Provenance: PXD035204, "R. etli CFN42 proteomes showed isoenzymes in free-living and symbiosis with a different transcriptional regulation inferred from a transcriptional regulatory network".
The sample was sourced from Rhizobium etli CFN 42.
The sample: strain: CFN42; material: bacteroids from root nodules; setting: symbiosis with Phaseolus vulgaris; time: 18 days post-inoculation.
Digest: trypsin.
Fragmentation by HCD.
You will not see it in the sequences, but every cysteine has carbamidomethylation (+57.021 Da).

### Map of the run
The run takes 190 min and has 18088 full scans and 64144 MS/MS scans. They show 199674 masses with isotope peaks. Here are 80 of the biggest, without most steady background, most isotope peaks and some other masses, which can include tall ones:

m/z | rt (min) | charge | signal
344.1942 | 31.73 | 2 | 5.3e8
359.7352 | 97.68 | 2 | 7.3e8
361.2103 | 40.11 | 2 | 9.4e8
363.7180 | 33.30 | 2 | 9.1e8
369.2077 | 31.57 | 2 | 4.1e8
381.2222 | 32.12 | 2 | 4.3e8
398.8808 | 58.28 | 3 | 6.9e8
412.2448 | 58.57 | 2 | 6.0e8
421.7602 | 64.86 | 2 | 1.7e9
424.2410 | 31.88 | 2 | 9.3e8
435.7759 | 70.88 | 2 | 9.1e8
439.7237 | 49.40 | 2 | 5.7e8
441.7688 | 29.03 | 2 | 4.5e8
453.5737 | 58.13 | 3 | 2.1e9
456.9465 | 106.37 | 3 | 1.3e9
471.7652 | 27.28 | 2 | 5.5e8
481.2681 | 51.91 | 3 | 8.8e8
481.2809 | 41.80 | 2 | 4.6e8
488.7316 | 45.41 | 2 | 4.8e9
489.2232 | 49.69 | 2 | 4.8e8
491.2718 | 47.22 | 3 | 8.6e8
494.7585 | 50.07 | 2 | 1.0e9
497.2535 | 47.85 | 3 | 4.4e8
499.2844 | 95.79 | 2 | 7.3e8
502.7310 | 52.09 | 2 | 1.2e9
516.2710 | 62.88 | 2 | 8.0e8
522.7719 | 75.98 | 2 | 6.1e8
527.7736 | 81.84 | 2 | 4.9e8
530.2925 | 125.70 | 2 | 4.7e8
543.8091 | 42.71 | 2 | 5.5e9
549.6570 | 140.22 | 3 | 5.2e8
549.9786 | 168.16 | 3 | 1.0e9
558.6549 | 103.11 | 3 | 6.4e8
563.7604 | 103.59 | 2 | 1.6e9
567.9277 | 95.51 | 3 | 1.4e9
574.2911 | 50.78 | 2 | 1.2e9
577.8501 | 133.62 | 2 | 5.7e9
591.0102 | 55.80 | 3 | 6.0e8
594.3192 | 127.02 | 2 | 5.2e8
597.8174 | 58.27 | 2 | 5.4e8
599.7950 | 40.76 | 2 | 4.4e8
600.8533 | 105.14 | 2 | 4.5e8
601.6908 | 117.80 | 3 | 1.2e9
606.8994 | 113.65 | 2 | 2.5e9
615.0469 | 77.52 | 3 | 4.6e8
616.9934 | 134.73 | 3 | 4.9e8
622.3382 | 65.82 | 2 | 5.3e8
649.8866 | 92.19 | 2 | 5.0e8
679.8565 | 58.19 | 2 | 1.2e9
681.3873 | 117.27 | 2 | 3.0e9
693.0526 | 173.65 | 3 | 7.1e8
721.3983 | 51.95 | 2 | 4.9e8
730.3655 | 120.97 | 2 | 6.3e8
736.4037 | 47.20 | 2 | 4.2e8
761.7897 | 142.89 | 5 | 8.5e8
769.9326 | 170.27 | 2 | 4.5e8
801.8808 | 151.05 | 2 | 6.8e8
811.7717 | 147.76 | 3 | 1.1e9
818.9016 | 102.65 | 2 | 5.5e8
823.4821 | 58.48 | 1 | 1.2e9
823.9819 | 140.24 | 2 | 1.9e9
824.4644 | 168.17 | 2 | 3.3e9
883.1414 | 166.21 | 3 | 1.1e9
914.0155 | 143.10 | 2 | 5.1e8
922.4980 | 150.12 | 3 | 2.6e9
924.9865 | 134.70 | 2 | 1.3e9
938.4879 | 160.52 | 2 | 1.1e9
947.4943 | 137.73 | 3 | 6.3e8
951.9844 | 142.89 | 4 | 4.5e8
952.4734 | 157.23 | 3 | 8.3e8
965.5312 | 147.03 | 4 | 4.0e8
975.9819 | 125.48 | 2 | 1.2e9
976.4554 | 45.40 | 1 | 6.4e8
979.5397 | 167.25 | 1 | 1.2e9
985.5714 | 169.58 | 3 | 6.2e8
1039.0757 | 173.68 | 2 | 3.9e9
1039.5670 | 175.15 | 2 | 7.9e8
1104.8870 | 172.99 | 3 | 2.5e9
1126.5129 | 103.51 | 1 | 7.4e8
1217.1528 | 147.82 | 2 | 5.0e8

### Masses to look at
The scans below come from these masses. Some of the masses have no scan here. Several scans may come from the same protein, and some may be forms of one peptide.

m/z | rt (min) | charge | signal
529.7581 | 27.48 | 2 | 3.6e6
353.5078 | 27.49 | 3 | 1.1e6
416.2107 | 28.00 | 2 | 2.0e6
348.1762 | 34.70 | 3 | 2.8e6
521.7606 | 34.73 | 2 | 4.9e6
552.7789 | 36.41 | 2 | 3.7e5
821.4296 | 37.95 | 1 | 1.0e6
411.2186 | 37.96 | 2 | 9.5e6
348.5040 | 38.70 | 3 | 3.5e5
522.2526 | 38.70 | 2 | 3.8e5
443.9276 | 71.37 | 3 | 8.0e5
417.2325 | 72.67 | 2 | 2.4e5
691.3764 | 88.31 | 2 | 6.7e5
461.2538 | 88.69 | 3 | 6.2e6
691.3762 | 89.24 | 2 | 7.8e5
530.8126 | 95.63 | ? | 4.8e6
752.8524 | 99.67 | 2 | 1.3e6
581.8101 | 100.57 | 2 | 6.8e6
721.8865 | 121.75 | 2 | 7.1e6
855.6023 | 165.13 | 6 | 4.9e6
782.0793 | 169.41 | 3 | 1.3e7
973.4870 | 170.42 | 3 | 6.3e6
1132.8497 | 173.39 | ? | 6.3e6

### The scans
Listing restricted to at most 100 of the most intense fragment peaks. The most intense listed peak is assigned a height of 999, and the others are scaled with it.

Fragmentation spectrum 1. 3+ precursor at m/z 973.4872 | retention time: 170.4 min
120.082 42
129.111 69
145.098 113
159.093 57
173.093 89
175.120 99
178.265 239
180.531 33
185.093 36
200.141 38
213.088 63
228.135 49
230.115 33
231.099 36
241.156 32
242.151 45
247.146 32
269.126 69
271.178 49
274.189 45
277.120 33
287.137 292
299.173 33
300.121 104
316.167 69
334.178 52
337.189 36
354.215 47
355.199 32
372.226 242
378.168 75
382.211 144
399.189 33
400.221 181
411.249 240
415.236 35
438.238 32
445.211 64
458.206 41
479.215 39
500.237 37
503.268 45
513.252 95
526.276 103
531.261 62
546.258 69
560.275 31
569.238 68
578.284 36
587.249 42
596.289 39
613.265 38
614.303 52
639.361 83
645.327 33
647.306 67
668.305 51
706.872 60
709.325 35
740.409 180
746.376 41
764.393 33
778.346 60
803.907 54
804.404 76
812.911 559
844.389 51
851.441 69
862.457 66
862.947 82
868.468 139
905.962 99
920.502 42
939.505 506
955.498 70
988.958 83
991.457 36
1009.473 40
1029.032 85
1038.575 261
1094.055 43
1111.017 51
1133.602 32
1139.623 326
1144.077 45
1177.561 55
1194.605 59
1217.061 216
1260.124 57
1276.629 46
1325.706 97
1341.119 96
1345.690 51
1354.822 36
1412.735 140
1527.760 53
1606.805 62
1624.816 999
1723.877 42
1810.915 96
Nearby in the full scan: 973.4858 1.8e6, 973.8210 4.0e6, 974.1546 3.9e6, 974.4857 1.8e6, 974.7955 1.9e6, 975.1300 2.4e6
Candidate sequences:
#1 TAGGIMTTEFVSVPDSWTVAQTLDHVR: confident
Matched peaks:
175.120	y1
274.189	y2
411.249	y3
526.276	y4
639.361	y5
740.409	y6
868.468	y7
939.505	y8
1038.575	y9
1139.623	y10
1325.706	y11
1412.735	y12
706.872	y12(2+)
1527.760	y13
1624.816	y14
812.911	y14(2+)
1723.877	y15
1810.915	y16
905.962	y16(2+)
955.498	y17(2+)
1029.032	y18(2+)
1144.077	y20(2+)
1194.605	y21(2+)
1260.124	y22(2+)
173.093	b2
230.115	b3
287.137	b4
400.221	b5
531.261	b6
1009.473	b10
851.441	y7-NH3
1606.805	y14-H2O
803.907	y14-H2O(2+)
804.404	y14-NH3(2+)
269.126	b4-H2O
382.211	b5-H2O
513.252	b6-H2O
614.303	b7-H2O
844.389	b9-H2O
991.457	b10-H2O
1177.561	b12-H2O
1276.629	b13-H2O
145.098	a2
372.226	a5
503.268	a6
185.093	internal PD-CO
213.088	internal PD
228.135	internal GGI
231.099	internal TE
247.146	internal FV
277.120	internal EF
299.173	internal VAQ
300.121	internal PDS
316.167	internal FVS-H2O
334.178	internal FVS
378.168	internal TEF
399.189	internal SVPD
479.215	internal TTEF
587.249	internal PDSWT
120.082	immonium F
159.093	immonium W

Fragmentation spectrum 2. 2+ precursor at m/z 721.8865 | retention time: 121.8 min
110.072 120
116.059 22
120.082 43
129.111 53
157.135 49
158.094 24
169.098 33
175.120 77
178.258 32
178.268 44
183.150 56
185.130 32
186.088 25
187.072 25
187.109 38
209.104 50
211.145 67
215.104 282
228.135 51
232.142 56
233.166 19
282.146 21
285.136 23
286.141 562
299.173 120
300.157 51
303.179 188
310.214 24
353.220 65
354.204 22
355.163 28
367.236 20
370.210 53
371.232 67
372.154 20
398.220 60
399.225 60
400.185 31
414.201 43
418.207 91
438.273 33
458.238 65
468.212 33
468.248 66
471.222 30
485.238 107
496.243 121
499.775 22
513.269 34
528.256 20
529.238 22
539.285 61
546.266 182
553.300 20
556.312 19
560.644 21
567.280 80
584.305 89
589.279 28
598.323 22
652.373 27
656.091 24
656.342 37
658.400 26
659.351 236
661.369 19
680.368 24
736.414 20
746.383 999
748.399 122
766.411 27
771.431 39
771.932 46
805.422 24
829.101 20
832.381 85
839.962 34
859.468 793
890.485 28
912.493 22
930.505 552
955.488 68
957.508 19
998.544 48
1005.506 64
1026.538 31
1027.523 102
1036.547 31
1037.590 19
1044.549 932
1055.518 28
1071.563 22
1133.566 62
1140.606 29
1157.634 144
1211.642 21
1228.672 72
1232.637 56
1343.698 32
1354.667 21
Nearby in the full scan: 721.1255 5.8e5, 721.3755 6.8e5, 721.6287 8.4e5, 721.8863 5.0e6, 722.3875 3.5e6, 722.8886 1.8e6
Candidate sequences:
#1 VDALNALSIQDAGR: confident
Matched peaks:
175.120	y1
232.142	y2
303.179	y3
418.207	y4
546.266	y5
659.351	y6
746.383	y7
859.468	y8
930.505	y9
1044.549	y10
1157.634	y11
1228.672	y12
1343.698	y13
215.104	b2
286.141	b3
399.225	b4
513.269	b5
584.305	b6
1211.642	b12
158.094	y1-NH3
528.256	y5-H2O
529.238	y5-NH3
912.493	y9-H2O
1026.538	y10-H2O
1027.523	y10-NH3
496.243	b5-NH3
567.280	b6-NH3
680.368	b7-NH3
766.411	b8-H2O
187.109	a2
371.232	a4
556.312	a6
157.135	internal AL-CO
185.130	internal AL
186.088	internal NA
187.072	internal DA
228.135	internal LN
299.173	internal ALN
300.157	internal DAL
370.210	internal ALNA
372.154	internal QDAG
414.201	internal DALN

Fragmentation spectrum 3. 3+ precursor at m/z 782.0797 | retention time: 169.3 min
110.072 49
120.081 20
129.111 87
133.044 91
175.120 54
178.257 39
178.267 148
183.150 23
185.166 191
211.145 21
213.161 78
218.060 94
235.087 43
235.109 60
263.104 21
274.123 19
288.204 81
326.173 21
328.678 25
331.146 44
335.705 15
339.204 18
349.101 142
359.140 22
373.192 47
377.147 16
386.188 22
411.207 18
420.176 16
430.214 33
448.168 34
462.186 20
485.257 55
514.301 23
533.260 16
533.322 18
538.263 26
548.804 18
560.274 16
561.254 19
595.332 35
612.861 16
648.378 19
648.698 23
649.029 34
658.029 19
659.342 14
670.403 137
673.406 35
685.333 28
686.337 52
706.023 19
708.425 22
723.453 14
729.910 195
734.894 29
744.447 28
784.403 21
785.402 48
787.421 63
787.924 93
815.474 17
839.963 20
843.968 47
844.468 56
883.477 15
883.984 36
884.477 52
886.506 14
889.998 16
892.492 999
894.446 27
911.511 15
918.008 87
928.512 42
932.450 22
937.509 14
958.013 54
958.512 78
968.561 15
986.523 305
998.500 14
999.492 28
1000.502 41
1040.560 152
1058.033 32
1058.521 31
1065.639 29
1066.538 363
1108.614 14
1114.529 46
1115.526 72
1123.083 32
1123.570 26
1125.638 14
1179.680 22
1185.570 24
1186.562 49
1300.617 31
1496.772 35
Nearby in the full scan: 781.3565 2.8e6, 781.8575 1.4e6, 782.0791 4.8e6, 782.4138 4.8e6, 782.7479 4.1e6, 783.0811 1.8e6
Candidate sequences:
#1 VLCGMPLDYAVNILDRPELR: confident
Matched peaks:
175.120	y1
288.204	y2
514.301	y4
670.403	y5
335.705	y5(2+)
1125.638	y9
612.861	y10(2+)
648.378	y11(2+)
729.910	y12(2+)
787.421	y13(2+)
843.968	y14(2+)
892.492	y15(2+)
958.013	y16(2+)
986.523	y17(2+)
1066.538	y18(2+)
1123.083	y19(2+)
213.161	b2
373.192	b3
430.214	b4
561.254	b5
1108.614	y9-NH3
883.984	y15-NH3(2+)
1058.033	y18-NH3(2+)
185.166	a2
533.260	a5
183.150	internal PL-CO
211.145	internal PL
218.060	internal CG
235.109	internal YA
274.123	internal LC
326.173	internal PLD
331.146	internal LCG
349.101	internal CGM
462.186	internal LCGM
560.274	internal PLDYA
659.342	internal PLDYAV
133.044	immonium C(cam)
787.924	y13(2+) 13C
844.468	y14(2+) 13C
958.512	y16(2+) 13C
Likely interfering peptide: DFNADDVVFSFER/2 at m/z 780.86, with b2 263.104, b3 377.147, y4 538.263, y5 685.333, y6 784.403, y7 883.477, y8 998.500

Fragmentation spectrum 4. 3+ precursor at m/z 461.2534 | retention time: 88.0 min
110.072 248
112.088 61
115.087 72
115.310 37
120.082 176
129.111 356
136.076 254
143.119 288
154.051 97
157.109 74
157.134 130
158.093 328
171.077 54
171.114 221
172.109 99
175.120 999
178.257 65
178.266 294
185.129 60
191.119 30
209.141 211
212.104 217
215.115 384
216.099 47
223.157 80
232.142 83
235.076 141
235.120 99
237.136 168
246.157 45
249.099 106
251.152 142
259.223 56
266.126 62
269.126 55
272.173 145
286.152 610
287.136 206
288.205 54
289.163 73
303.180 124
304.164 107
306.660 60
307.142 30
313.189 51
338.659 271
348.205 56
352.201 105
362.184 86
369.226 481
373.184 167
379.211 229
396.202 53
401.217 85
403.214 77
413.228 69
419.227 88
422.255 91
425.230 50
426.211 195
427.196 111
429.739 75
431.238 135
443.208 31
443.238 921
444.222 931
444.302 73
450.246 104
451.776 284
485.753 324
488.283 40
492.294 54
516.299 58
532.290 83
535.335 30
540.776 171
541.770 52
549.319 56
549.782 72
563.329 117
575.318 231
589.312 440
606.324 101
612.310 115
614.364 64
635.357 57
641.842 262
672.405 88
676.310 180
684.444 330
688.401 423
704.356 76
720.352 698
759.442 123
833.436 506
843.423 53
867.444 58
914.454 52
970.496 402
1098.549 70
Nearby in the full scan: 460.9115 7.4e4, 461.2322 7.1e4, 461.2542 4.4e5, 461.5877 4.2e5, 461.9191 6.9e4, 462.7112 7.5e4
Candidate sequences:
#1 VAIQHLMGYPPR: confident
Matched peaks:
175.120	y1
272.173	y2
369.226	y3
532.290	y4
589.312	y5
720.352	y6
833.436	y7
970.496	y8
485.753	y8(2+)
1098.549	y9
549.782	y9(2+)
606.324	y10(2+)
641.842	y11(2+)
171.114	b2
549.319	b5
157.109	y1-H2O
158.093	y1-NH3
352.201	y3-NH3
143.119	a2
313.189	internal AIQ
379.211	internal IQH
450.246	internal AIQH
492.294	internal IQHL
110.072	immonium H
112.088	immonium R-NH3
136.076	immonium Y

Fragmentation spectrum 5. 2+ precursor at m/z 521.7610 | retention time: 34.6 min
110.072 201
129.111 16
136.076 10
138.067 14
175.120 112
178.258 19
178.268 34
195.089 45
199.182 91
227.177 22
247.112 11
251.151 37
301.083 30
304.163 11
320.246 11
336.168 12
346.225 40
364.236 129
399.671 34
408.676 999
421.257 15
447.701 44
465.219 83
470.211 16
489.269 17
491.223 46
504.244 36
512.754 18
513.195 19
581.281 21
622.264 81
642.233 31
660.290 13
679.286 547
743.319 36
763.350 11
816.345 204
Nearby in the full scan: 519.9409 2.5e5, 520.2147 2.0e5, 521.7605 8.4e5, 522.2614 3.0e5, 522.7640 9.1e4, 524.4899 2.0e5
Candidate sequences:
#1 LLHGMSNDR: confident
Matched peaks:
175.120	y1
491.223	y4
622.264	y5
679.286	y6
816.345	y7
408.676	y7(2+)
465.219	y8(2+)
227.177	b2
364.236	b3
421.257	b4
399.671	y7-H2O(2+)
346.225	b3-H2O
199.182	a2
512.754	p-H2O(2+)
195.089	internal HG
251.151	internal LH
110.072	immonium H

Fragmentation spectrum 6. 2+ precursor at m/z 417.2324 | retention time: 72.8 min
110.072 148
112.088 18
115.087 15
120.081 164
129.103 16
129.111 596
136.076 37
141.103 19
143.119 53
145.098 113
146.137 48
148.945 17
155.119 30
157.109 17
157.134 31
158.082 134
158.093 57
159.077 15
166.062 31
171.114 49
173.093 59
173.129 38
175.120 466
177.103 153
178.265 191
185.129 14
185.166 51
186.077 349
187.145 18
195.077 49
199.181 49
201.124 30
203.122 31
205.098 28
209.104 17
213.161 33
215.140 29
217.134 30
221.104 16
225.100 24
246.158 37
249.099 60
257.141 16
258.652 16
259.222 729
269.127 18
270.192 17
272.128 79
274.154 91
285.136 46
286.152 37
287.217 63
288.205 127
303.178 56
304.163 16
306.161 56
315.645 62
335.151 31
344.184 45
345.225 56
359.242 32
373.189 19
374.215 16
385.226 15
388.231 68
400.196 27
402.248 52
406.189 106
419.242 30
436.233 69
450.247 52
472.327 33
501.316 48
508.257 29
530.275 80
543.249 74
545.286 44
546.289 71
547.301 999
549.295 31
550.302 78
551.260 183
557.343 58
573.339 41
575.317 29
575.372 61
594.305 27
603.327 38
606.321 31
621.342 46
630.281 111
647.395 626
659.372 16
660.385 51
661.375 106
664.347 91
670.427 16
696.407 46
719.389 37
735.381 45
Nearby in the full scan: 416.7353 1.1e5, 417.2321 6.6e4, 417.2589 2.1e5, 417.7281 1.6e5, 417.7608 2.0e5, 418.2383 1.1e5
Candidate sequences: no peptide assigned

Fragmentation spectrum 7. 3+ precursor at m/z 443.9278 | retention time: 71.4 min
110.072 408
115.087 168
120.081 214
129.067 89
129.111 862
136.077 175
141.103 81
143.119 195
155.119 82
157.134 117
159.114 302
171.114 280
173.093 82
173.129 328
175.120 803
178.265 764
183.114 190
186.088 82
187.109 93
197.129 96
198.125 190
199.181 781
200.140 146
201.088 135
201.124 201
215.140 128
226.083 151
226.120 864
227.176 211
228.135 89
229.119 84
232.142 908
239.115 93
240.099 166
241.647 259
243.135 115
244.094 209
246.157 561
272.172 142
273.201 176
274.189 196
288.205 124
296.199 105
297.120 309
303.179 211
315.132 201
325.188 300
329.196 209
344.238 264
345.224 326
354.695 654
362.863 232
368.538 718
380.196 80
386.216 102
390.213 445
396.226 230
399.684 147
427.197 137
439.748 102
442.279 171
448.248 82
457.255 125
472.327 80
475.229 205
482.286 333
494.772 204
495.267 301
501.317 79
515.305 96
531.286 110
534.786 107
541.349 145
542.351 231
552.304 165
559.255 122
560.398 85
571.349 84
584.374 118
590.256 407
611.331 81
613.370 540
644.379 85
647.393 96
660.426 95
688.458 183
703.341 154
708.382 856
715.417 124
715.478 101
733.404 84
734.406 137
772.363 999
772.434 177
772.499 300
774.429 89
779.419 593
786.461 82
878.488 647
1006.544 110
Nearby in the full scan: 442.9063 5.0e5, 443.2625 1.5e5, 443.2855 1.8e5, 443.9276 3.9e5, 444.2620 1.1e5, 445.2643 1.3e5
Candidate sequences:
#1 LLPQVAPEHVAR: confident
Matched peaks:
175.120	y1
246.157	y2
345.224	y3
482.286	y4
241.647	y4(2+)
611.331	y5
708.382	y6
354.695	y6(2+)
779.419	y7
390.213	y7(2+)
878.488	y8
439.748	y8(2+)
1006.544	y9
552.304	y10(2+)
368.538	y10(3+)
227.176	b2
494.772	y9-H2O(2+)
495.267	y9-NH3(2+)
199.181	a2
325.188	internal PQV
396.226	internal PQVA
110.072	immonium H

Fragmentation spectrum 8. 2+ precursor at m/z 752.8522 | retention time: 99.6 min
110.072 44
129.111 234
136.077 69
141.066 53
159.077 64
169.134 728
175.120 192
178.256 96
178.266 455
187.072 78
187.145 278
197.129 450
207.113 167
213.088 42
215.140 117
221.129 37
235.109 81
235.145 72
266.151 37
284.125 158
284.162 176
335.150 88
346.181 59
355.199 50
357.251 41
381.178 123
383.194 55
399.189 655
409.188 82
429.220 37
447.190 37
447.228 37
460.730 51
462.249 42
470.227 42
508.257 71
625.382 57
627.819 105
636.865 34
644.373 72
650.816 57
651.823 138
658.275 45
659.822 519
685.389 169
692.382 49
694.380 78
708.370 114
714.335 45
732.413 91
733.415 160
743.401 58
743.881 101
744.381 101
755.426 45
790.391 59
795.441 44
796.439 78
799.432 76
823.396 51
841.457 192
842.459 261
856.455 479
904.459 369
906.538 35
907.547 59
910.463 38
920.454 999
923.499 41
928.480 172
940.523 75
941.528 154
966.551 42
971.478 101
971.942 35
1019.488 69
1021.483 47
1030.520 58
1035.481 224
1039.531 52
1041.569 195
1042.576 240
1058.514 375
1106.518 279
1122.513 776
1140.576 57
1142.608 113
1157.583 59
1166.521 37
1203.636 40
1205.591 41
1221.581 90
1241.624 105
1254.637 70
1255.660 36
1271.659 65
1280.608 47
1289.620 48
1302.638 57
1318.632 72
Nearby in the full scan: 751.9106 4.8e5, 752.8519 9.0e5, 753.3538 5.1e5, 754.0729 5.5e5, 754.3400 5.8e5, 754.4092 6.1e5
Candidate sequences:
#1 GEPVSDPDSIVSM(+15.99)R: confident
Matched peaks:
175.120	y1
409.188	y3
508.257	y4
708.370	y6
823.396	y7
920.454	y8
460.730	y8(2+)
1035.481	y9
1122.513	y10
1221.581	y11
1318.632	y12
659.822	y12(2+)
187.072	b2
284.125	b3
383.194	b4
470.227	b5
644.373	y6-CH4SO
856.455	y8-CH4SO
971.478	y9-CH4SO
1058.514	y10-CH4SO
1157.583	y11-CH4SO
1254.637	y12-CH4SO
627.819	y12-CH4SO(2+)
650.816	y12-H2O(2+)
159.077	a2
355.199	a4
266.151	internal PVS-H2O
284.162	internal PVS
399.189	internal PVSD
447.228	internal IVSM(+15.99)

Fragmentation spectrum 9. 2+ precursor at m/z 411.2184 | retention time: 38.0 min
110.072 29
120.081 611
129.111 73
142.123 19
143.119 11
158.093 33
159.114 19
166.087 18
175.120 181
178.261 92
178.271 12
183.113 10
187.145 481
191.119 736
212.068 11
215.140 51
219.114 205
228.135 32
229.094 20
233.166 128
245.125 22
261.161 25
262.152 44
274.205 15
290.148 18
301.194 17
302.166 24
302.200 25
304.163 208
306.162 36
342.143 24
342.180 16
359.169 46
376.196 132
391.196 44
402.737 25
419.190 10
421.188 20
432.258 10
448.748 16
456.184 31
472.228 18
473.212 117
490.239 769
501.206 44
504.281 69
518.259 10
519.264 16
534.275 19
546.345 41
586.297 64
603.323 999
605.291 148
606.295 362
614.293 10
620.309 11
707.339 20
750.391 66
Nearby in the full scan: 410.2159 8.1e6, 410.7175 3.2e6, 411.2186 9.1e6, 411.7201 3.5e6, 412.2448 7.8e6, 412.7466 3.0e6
Candidate sequences:
#1 AFINNSR: confident
Matched peaks:
175.120	y1
262.152	y2
376.196	y3
490.239	y4
603.323	y5
302.166	y5(2+)
750.391	y6
219.114	b2
158.093	y1-NH3
245.125	y2-NH3
359.169	y3-NH3
472.228	y4-H2O
473.212	y4-NH3
586.297	y5-NH3
191.119	a2
228.135	internal IN
229.094	internal NN
233.166	internal FI-CO
261.161	internal FI
342.180	internal INN
120.081	immonium F

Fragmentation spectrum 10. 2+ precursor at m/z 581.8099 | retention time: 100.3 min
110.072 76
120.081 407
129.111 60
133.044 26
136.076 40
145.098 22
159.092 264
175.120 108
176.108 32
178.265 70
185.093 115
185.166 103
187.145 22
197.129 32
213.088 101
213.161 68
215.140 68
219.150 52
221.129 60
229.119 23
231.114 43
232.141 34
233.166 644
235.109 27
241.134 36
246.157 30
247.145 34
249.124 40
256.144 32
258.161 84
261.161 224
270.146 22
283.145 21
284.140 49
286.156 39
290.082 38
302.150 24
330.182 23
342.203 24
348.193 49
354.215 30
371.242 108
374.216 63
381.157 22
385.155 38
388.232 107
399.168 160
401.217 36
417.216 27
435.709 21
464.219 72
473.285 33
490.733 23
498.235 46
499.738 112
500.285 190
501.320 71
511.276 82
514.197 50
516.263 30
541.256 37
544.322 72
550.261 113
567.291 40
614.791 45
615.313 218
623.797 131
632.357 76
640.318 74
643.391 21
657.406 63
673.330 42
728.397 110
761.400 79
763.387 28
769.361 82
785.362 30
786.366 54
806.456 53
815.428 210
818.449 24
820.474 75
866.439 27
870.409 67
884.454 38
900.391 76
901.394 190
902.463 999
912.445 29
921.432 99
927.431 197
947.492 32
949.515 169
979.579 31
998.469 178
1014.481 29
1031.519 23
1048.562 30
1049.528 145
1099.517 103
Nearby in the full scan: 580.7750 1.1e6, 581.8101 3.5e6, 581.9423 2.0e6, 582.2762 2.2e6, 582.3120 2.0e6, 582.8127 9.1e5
Candidate sequences:
#1 LFSSLDEPVR: confident
Matched peaks:
175.120	y1
371.242	y3
500.285	y4
615.313	y5
728.397	y6
815.428	y7
902.463	y8
1049.528	y9
261.161	b2
348.193	b3
354.215	y3-NH3
884.454	y8-H2O
1031.519	y9-H2O
516.263	y9-H2O(2+)
330.182	b3-H2O
417.216	b4-H2O
233.166	a2
197.129	internal PV
229.119	internal LD
235.109	internal FS
120.081	immonium F
Likely interfering peptide: DPWVFTAGTEEHQAR/3 at m/z 581.94, with b2 213.088, y2 246.157, y3 374.216, b3 399.168, b4 498.235, y4 511.276, y5 640.318, y6 769.361, y7 870.409, y8 927.431, y9 998.469, y10 1099.517

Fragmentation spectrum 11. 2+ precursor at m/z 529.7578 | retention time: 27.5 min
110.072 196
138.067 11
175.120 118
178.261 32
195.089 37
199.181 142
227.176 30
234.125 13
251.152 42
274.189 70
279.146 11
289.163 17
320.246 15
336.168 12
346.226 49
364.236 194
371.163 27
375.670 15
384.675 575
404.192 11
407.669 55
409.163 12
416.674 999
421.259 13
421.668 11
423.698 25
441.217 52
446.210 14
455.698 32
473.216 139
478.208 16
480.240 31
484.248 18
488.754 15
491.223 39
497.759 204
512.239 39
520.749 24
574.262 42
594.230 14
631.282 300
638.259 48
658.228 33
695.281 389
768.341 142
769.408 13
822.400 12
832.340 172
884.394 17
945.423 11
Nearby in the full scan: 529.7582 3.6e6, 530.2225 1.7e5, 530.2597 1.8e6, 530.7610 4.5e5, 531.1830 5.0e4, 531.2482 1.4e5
Compared with scan 5, the neutral mass is about 15.99 Da heavier. Shared peaks include scan 5's b2, b3, b4, y1 and y4. Moved by the same mass, divided by the ion's charge: that scan's y5 to 638.259, y6 to 695.281, y7 to 832.340, y7(2+) to 416.674, y8(2+) to 473.216.
Candidate sequences:
#1 LLHGM(+15.99)SNDR: confident
Matched peaks:
175.120	y1
404.192	y3
491.223	y4
638.259	y5
695.281	y6
832.340	y7
416.674	y7(2+)
945.423	y8
473.216	y8(2+)
227.176	b2
364.236	b3
421.259	b4
884.394	b8
574.262	y5-CH4SO
631.282	y6-CH4SO
768.341	y7-CH4SO
384.675	y7-CH4SO(2+)
407.669	y7-H2O(2+)
441.217	y8-CH4SO(2+)
346.226	b3-H2O
199.181	a2
497.759	p-CH4SO(2+)
520.749	p-H2O(2+)
195.089	internal HG
251.152	internal LH
110.072	immonium H

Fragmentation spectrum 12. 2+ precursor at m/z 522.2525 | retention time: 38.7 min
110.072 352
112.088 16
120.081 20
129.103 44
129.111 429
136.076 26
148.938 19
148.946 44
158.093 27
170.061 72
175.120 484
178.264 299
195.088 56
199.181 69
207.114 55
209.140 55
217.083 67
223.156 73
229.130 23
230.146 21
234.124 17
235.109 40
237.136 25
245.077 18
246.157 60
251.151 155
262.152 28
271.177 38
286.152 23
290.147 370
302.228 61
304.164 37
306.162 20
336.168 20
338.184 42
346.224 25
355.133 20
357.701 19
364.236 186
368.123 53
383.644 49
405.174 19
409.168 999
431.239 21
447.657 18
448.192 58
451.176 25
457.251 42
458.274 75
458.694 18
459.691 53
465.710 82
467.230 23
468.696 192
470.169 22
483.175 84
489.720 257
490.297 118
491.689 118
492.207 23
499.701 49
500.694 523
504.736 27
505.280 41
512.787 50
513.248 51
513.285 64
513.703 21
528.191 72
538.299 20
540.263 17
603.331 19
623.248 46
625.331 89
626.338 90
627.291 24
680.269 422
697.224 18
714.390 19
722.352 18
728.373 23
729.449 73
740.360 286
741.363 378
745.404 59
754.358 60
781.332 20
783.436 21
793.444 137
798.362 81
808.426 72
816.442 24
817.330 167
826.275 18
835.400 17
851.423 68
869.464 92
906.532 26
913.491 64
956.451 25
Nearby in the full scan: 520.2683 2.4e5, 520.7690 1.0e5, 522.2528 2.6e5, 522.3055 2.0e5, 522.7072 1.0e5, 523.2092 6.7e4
Against scan 5, the neutral mass is about 0.98 Da heavier. Shared peaks include that scan's b3 and y1. Shifted by that mass, divided by the ion's charge: scan 5's y4 to 492.207, y5 to 623.248, y6 to 680.269, y7 to 817.330, y7(2+) to 409.168.
Candidate sequences:
#1 LLHGMSN(+0.98)DR: confident
Matched peaks:
175.120	y1
290.147	y2
405.174	y3
492.207	y4
623.248	y5
680.269	y6
817.330	y7
409.168	y7(2+)
465.710	y8(2+)
364.236	b3
754.358	b7
158.093	y1-NH3
346.224	b3-H2O
199.181	a2
513.248	p-H2O(2+)
110.072	immonium H
112.088	immonium R-NH3

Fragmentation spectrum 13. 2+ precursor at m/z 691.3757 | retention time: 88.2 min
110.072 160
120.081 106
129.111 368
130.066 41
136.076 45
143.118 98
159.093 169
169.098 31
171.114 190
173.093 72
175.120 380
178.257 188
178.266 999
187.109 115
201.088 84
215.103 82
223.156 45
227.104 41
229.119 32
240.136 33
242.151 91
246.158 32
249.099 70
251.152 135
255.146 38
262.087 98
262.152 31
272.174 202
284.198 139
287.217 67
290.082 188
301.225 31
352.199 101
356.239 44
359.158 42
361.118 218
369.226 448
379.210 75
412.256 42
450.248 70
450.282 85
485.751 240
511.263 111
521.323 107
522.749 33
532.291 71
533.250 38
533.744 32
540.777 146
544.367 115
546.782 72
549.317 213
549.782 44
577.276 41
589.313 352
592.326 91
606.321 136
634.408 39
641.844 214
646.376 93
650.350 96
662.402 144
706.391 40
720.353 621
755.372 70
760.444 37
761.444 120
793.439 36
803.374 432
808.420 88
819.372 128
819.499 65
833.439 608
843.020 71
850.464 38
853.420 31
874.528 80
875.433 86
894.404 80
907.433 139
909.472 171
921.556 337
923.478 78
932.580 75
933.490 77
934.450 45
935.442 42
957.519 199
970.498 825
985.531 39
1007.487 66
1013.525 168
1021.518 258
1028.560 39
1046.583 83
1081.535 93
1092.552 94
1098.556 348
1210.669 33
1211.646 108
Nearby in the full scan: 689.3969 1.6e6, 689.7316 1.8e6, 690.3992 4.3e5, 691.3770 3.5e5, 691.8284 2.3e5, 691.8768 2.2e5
The same neutral mass as scan 4, at another charge and at about the same time. The peaks in common include scan 4's y6, y7, y8, y8(2+), y9, y9(2+), y10(2+) and y11(2+).
Candidate sequences:
#1 VAIQHLMGYPPR: confident
Matched peaks:
175.120	y1
272.174	y2
369.226	y3
532.291	y4
589.313	y5
720.353	y6
833.439	y7
970.498	y8
485.751	y8(2+)
1098.556	y9
549.782	y9(2+)
1211.646	y10
606.321	y10(2+)
641.844	y11(2+)
171.114	b2
284.198	b3
412.256	b4
549.317	b5
662.402	b6
793.439	b7
850.464	b8
1013.525	b9
255.146	y2-NH3
352.199	y3-NH3
1081.535	y9-NH3
143.118	a2
521.323	a5
634.408	a6
985.531	a9
223.156	internal HL-CO
242.151	internal IQ
251.152	internal HL
379.210	internal IQH
450.248	internal AIQH
110.072	immonium H
136.076	immonium Y

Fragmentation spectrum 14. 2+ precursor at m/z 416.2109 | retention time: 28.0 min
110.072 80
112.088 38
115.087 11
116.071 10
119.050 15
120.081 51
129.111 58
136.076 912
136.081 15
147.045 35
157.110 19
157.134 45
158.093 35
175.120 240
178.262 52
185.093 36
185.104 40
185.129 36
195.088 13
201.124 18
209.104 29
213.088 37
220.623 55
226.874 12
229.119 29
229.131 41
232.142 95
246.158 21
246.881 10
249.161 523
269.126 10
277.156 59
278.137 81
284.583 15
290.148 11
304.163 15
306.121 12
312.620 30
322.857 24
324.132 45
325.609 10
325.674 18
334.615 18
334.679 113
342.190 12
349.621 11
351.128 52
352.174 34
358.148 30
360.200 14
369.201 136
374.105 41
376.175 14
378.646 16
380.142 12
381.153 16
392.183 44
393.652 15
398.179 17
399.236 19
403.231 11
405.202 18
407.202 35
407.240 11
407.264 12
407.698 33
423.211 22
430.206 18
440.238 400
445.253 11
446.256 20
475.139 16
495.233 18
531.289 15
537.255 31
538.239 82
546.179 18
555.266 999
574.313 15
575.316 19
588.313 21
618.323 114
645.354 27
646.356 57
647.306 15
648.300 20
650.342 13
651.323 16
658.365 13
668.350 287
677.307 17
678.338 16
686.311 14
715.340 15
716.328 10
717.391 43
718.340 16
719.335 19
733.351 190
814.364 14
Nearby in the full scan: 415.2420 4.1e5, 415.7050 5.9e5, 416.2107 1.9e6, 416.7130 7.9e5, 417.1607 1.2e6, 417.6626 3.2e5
Candidate sequences:
#1 YLDAHGR: confident
Matched peaks:
175.120	y1
232.142	y2
369.201	y3
440.238	y4
220.623	y4(2+)
555.266	y5
278.137	y5(2+)
668.350	y6
334.679	y6(2+)
277.156	b2
392.183	b3
157.110	y1-H2O
158.093	y1-NH3
352.174	y3-NH3
423.211	y4-NH3
537.255	y5-H2O
538.239	y5-NH3
650.342	y6-H2O
651.323	y6-NH3
325.674	y6-H2O(2+)
249.161	a2
407.202	p-H2O(2+)
407.698	p-NH3(2+)
195.088	internal HG
201.124	internal LD-CO
209.104	internal AH
229.119	internal LD
324.132	internal DAH
381.153	internal DAHG
110.072	immonium H
112.088	immonium R-NH3
136.076	immonium Y

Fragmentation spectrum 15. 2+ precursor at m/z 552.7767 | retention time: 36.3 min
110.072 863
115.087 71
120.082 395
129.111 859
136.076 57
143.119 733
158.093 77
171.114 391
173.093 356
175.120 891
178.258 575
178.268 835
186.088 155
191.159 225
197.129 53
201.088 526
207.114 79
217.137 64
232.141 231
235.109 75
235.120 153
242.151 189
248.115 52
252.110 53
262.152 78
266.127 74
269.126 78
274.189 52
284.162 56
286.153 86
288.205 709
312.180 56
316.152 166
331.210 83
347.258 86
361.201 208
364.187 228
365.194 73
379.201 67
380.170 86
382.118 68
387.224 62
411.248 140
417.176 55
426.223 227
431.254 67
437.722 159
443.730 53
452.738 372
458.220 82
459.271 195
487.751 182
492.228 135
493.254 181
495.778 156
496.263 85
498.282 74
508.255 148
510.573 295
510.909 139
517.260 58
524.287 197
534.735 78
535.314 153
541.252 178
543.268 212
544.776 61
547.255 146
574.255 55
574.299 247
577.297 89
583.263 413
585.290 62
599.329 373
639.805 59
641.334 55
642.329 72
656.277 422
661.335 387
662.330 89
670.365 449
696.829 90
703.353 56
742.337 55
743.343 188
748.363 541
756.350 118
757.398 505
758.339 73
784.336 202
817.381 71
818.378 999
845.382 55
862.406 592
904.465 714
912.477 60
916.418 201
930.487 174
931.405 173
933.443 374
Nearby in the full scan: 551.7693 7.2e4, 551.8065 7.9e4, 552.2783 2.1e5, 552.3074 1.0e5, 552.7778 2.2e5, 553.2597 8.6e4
Candidate sequences:
#1 AEFSATSHVR: confident
Matched peaks:
175.120	y1
274.189	y2
411.248	y3
498.282	y4
599.329	y5
670.365	y6
757.398	y7
379.201	y7(2+)
904.465	y8
452.738	y8(2+)
517.260	y9(2+)
201.088	b2
158.093	y1-NH3
443.730	y8-H2O(2+)
508.255	y9-H2O(2+)
417.176	b4-H2O
173.093	a2
110.072	immonium H
120.082	immonium F
Likely interfering peptide: GLANSSDQVGR/2 at m/z 552.28, with b2 171.114, y2 232.141, b3 242.151, y3 331.210, y4 459.271, y5 574.299, y7 748.363, y8 862.406, y9 933.443

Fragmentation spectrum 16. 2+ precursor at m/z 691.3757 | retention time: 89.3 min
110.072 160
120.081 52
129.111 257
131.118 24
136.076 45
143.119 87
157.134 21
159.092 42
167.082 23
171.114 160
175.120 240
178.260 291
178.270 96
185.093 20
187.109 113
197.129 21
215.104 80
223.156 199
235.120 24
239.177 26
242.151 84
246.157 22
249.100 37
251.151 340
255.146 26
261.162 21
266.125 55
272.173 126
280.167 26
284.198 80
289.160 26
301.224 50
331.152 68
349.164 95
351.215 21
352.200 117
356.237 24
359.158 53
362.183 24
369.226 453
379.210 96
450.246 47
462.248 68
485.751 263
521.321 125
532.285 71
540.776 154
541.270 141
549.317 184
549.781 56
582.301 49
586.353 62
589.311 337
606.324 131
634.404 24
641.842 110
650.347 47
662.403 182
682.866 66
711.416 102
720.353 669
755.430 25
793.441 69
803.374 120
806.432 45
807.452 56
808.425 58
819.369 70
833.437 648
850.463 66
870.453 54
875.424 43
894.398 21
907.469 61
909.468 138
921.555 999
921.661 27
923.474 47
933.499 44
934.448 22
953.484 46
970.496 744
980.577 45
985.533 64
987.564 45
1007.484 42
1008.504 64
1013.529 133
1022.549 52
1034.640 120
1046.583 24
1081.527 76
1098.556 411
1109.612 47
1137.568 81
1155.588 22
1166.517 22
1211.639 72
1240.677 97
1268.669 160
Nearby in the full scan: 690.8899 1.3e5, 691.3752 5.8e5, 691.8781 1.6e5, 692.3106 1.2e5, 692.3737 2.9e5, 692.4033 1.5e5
Same precursor as scan 13. Shared peaks include scan 13's y7, y8, y8(2+), y9, y9(2+), y10, y10(2+) and y11(2+).
Candidate sequences:
#1 VAIQHLMGYPPR: confident
Matched peaks:
175.120	y1
272.173	y2
369.226	y3
532.285	y4
589.311	y5
720.353	y6
833.437	y7
970.496	y8
485.751	y8(2+)
1098.556	y9
549.781	y9(2+)
1211.639	y10
606.324	y10(2+)
641.842	y11(2+)
171.114	b2
284.198	b3
549.317	b5
662.403	b6
793.441	b7
850.463	b8
1013.529	b9
255.146	y2-NH3
351.215	y3-H2O
352.200	y3-NH3
1081.527	y9-NH3
541.270	y9-NH3(2+)
143.119	a2
521.321	a5
634.404	a6
985.533	a9
682.866	p-NH3(2+)
223.156	internal HL-CO
242.151	internal IQ
251.151	internal HL
266.125	internal QH
379.210	internal IQH
450.246	internal AIQH
110.072	immonium H
136.076	immonium Y

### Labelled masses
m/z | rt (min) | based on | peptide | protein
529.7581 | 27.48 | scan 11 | LLHGM(+15.99)SNDR | mgtE
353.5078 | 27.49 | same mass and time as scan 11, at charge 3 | LLHGM(+15.99)SNDR | mgtE
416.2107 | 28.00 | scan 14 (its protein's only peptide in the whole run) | YLDAHGR | repAf1 (rests on one peptide)
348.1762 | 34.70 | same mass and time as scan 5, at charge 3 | LLHGMSNDR | mgtE
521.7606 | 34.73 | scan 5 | LLHGMSNDR | mgtE
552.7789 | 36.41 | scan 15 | AEFSATSHVR | ppiB
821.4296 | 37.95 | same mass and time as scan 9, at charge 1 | AFINNSR | mgtE
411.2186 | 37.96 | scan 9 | AFINNSR | mgtE
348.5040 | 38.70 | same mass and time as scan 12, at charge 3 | LLHGMSN(+0.98)DR | mgtE
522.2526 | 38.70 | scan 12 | LLHGMSN(+0.98)DR | mgtE
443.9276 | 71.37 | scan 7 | LLPQVAPEHVAR | ppiB
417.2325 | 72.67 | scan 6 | unlabelled | -
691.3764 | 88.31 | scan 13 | VAIQHLMGYPPR | mgtE
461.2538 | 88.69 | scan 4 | VAIQHLMGYPPR | mgtE
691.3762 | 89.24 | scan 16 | VAIQHLMGYPPR | mgtE
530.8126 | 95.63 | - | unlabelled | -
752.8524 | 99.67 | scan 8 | GEPVSDPDSIVSM(+15.99)R | ppiB
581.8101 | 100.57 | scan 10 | LFSSLDEPVR | mgtE
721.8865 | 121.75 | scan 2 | VDALNALSIQDAGR | mgtE
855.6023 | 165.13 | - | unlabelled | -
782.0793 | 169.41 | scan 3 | VLCGMPLDYAVNILDRPELR | mgtE
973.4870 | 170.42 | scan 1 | TAGGIMTTEFVSVPDSWTVAQTLDHVR | mgtE
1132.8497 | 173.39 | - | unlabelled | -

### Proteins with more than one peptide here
- Scans 1, 2, 3, 4, 5, 9, 10, 11, 12, 13 and 16: 7 peptides of Magnesium transporter MgtE (mgtE, Q2KAL9). These scans cover residues 16-22, 30-63, 80-88 and 104-152 of its 457 residues.
- Scans 7, 8 and 15: 3 peptides of Peptidyl-prolyl cis-trans isomerase (ppiB, Q2K8D7). These scans cover residues 24-35, 91-100 and 151-164 of its 169 residues.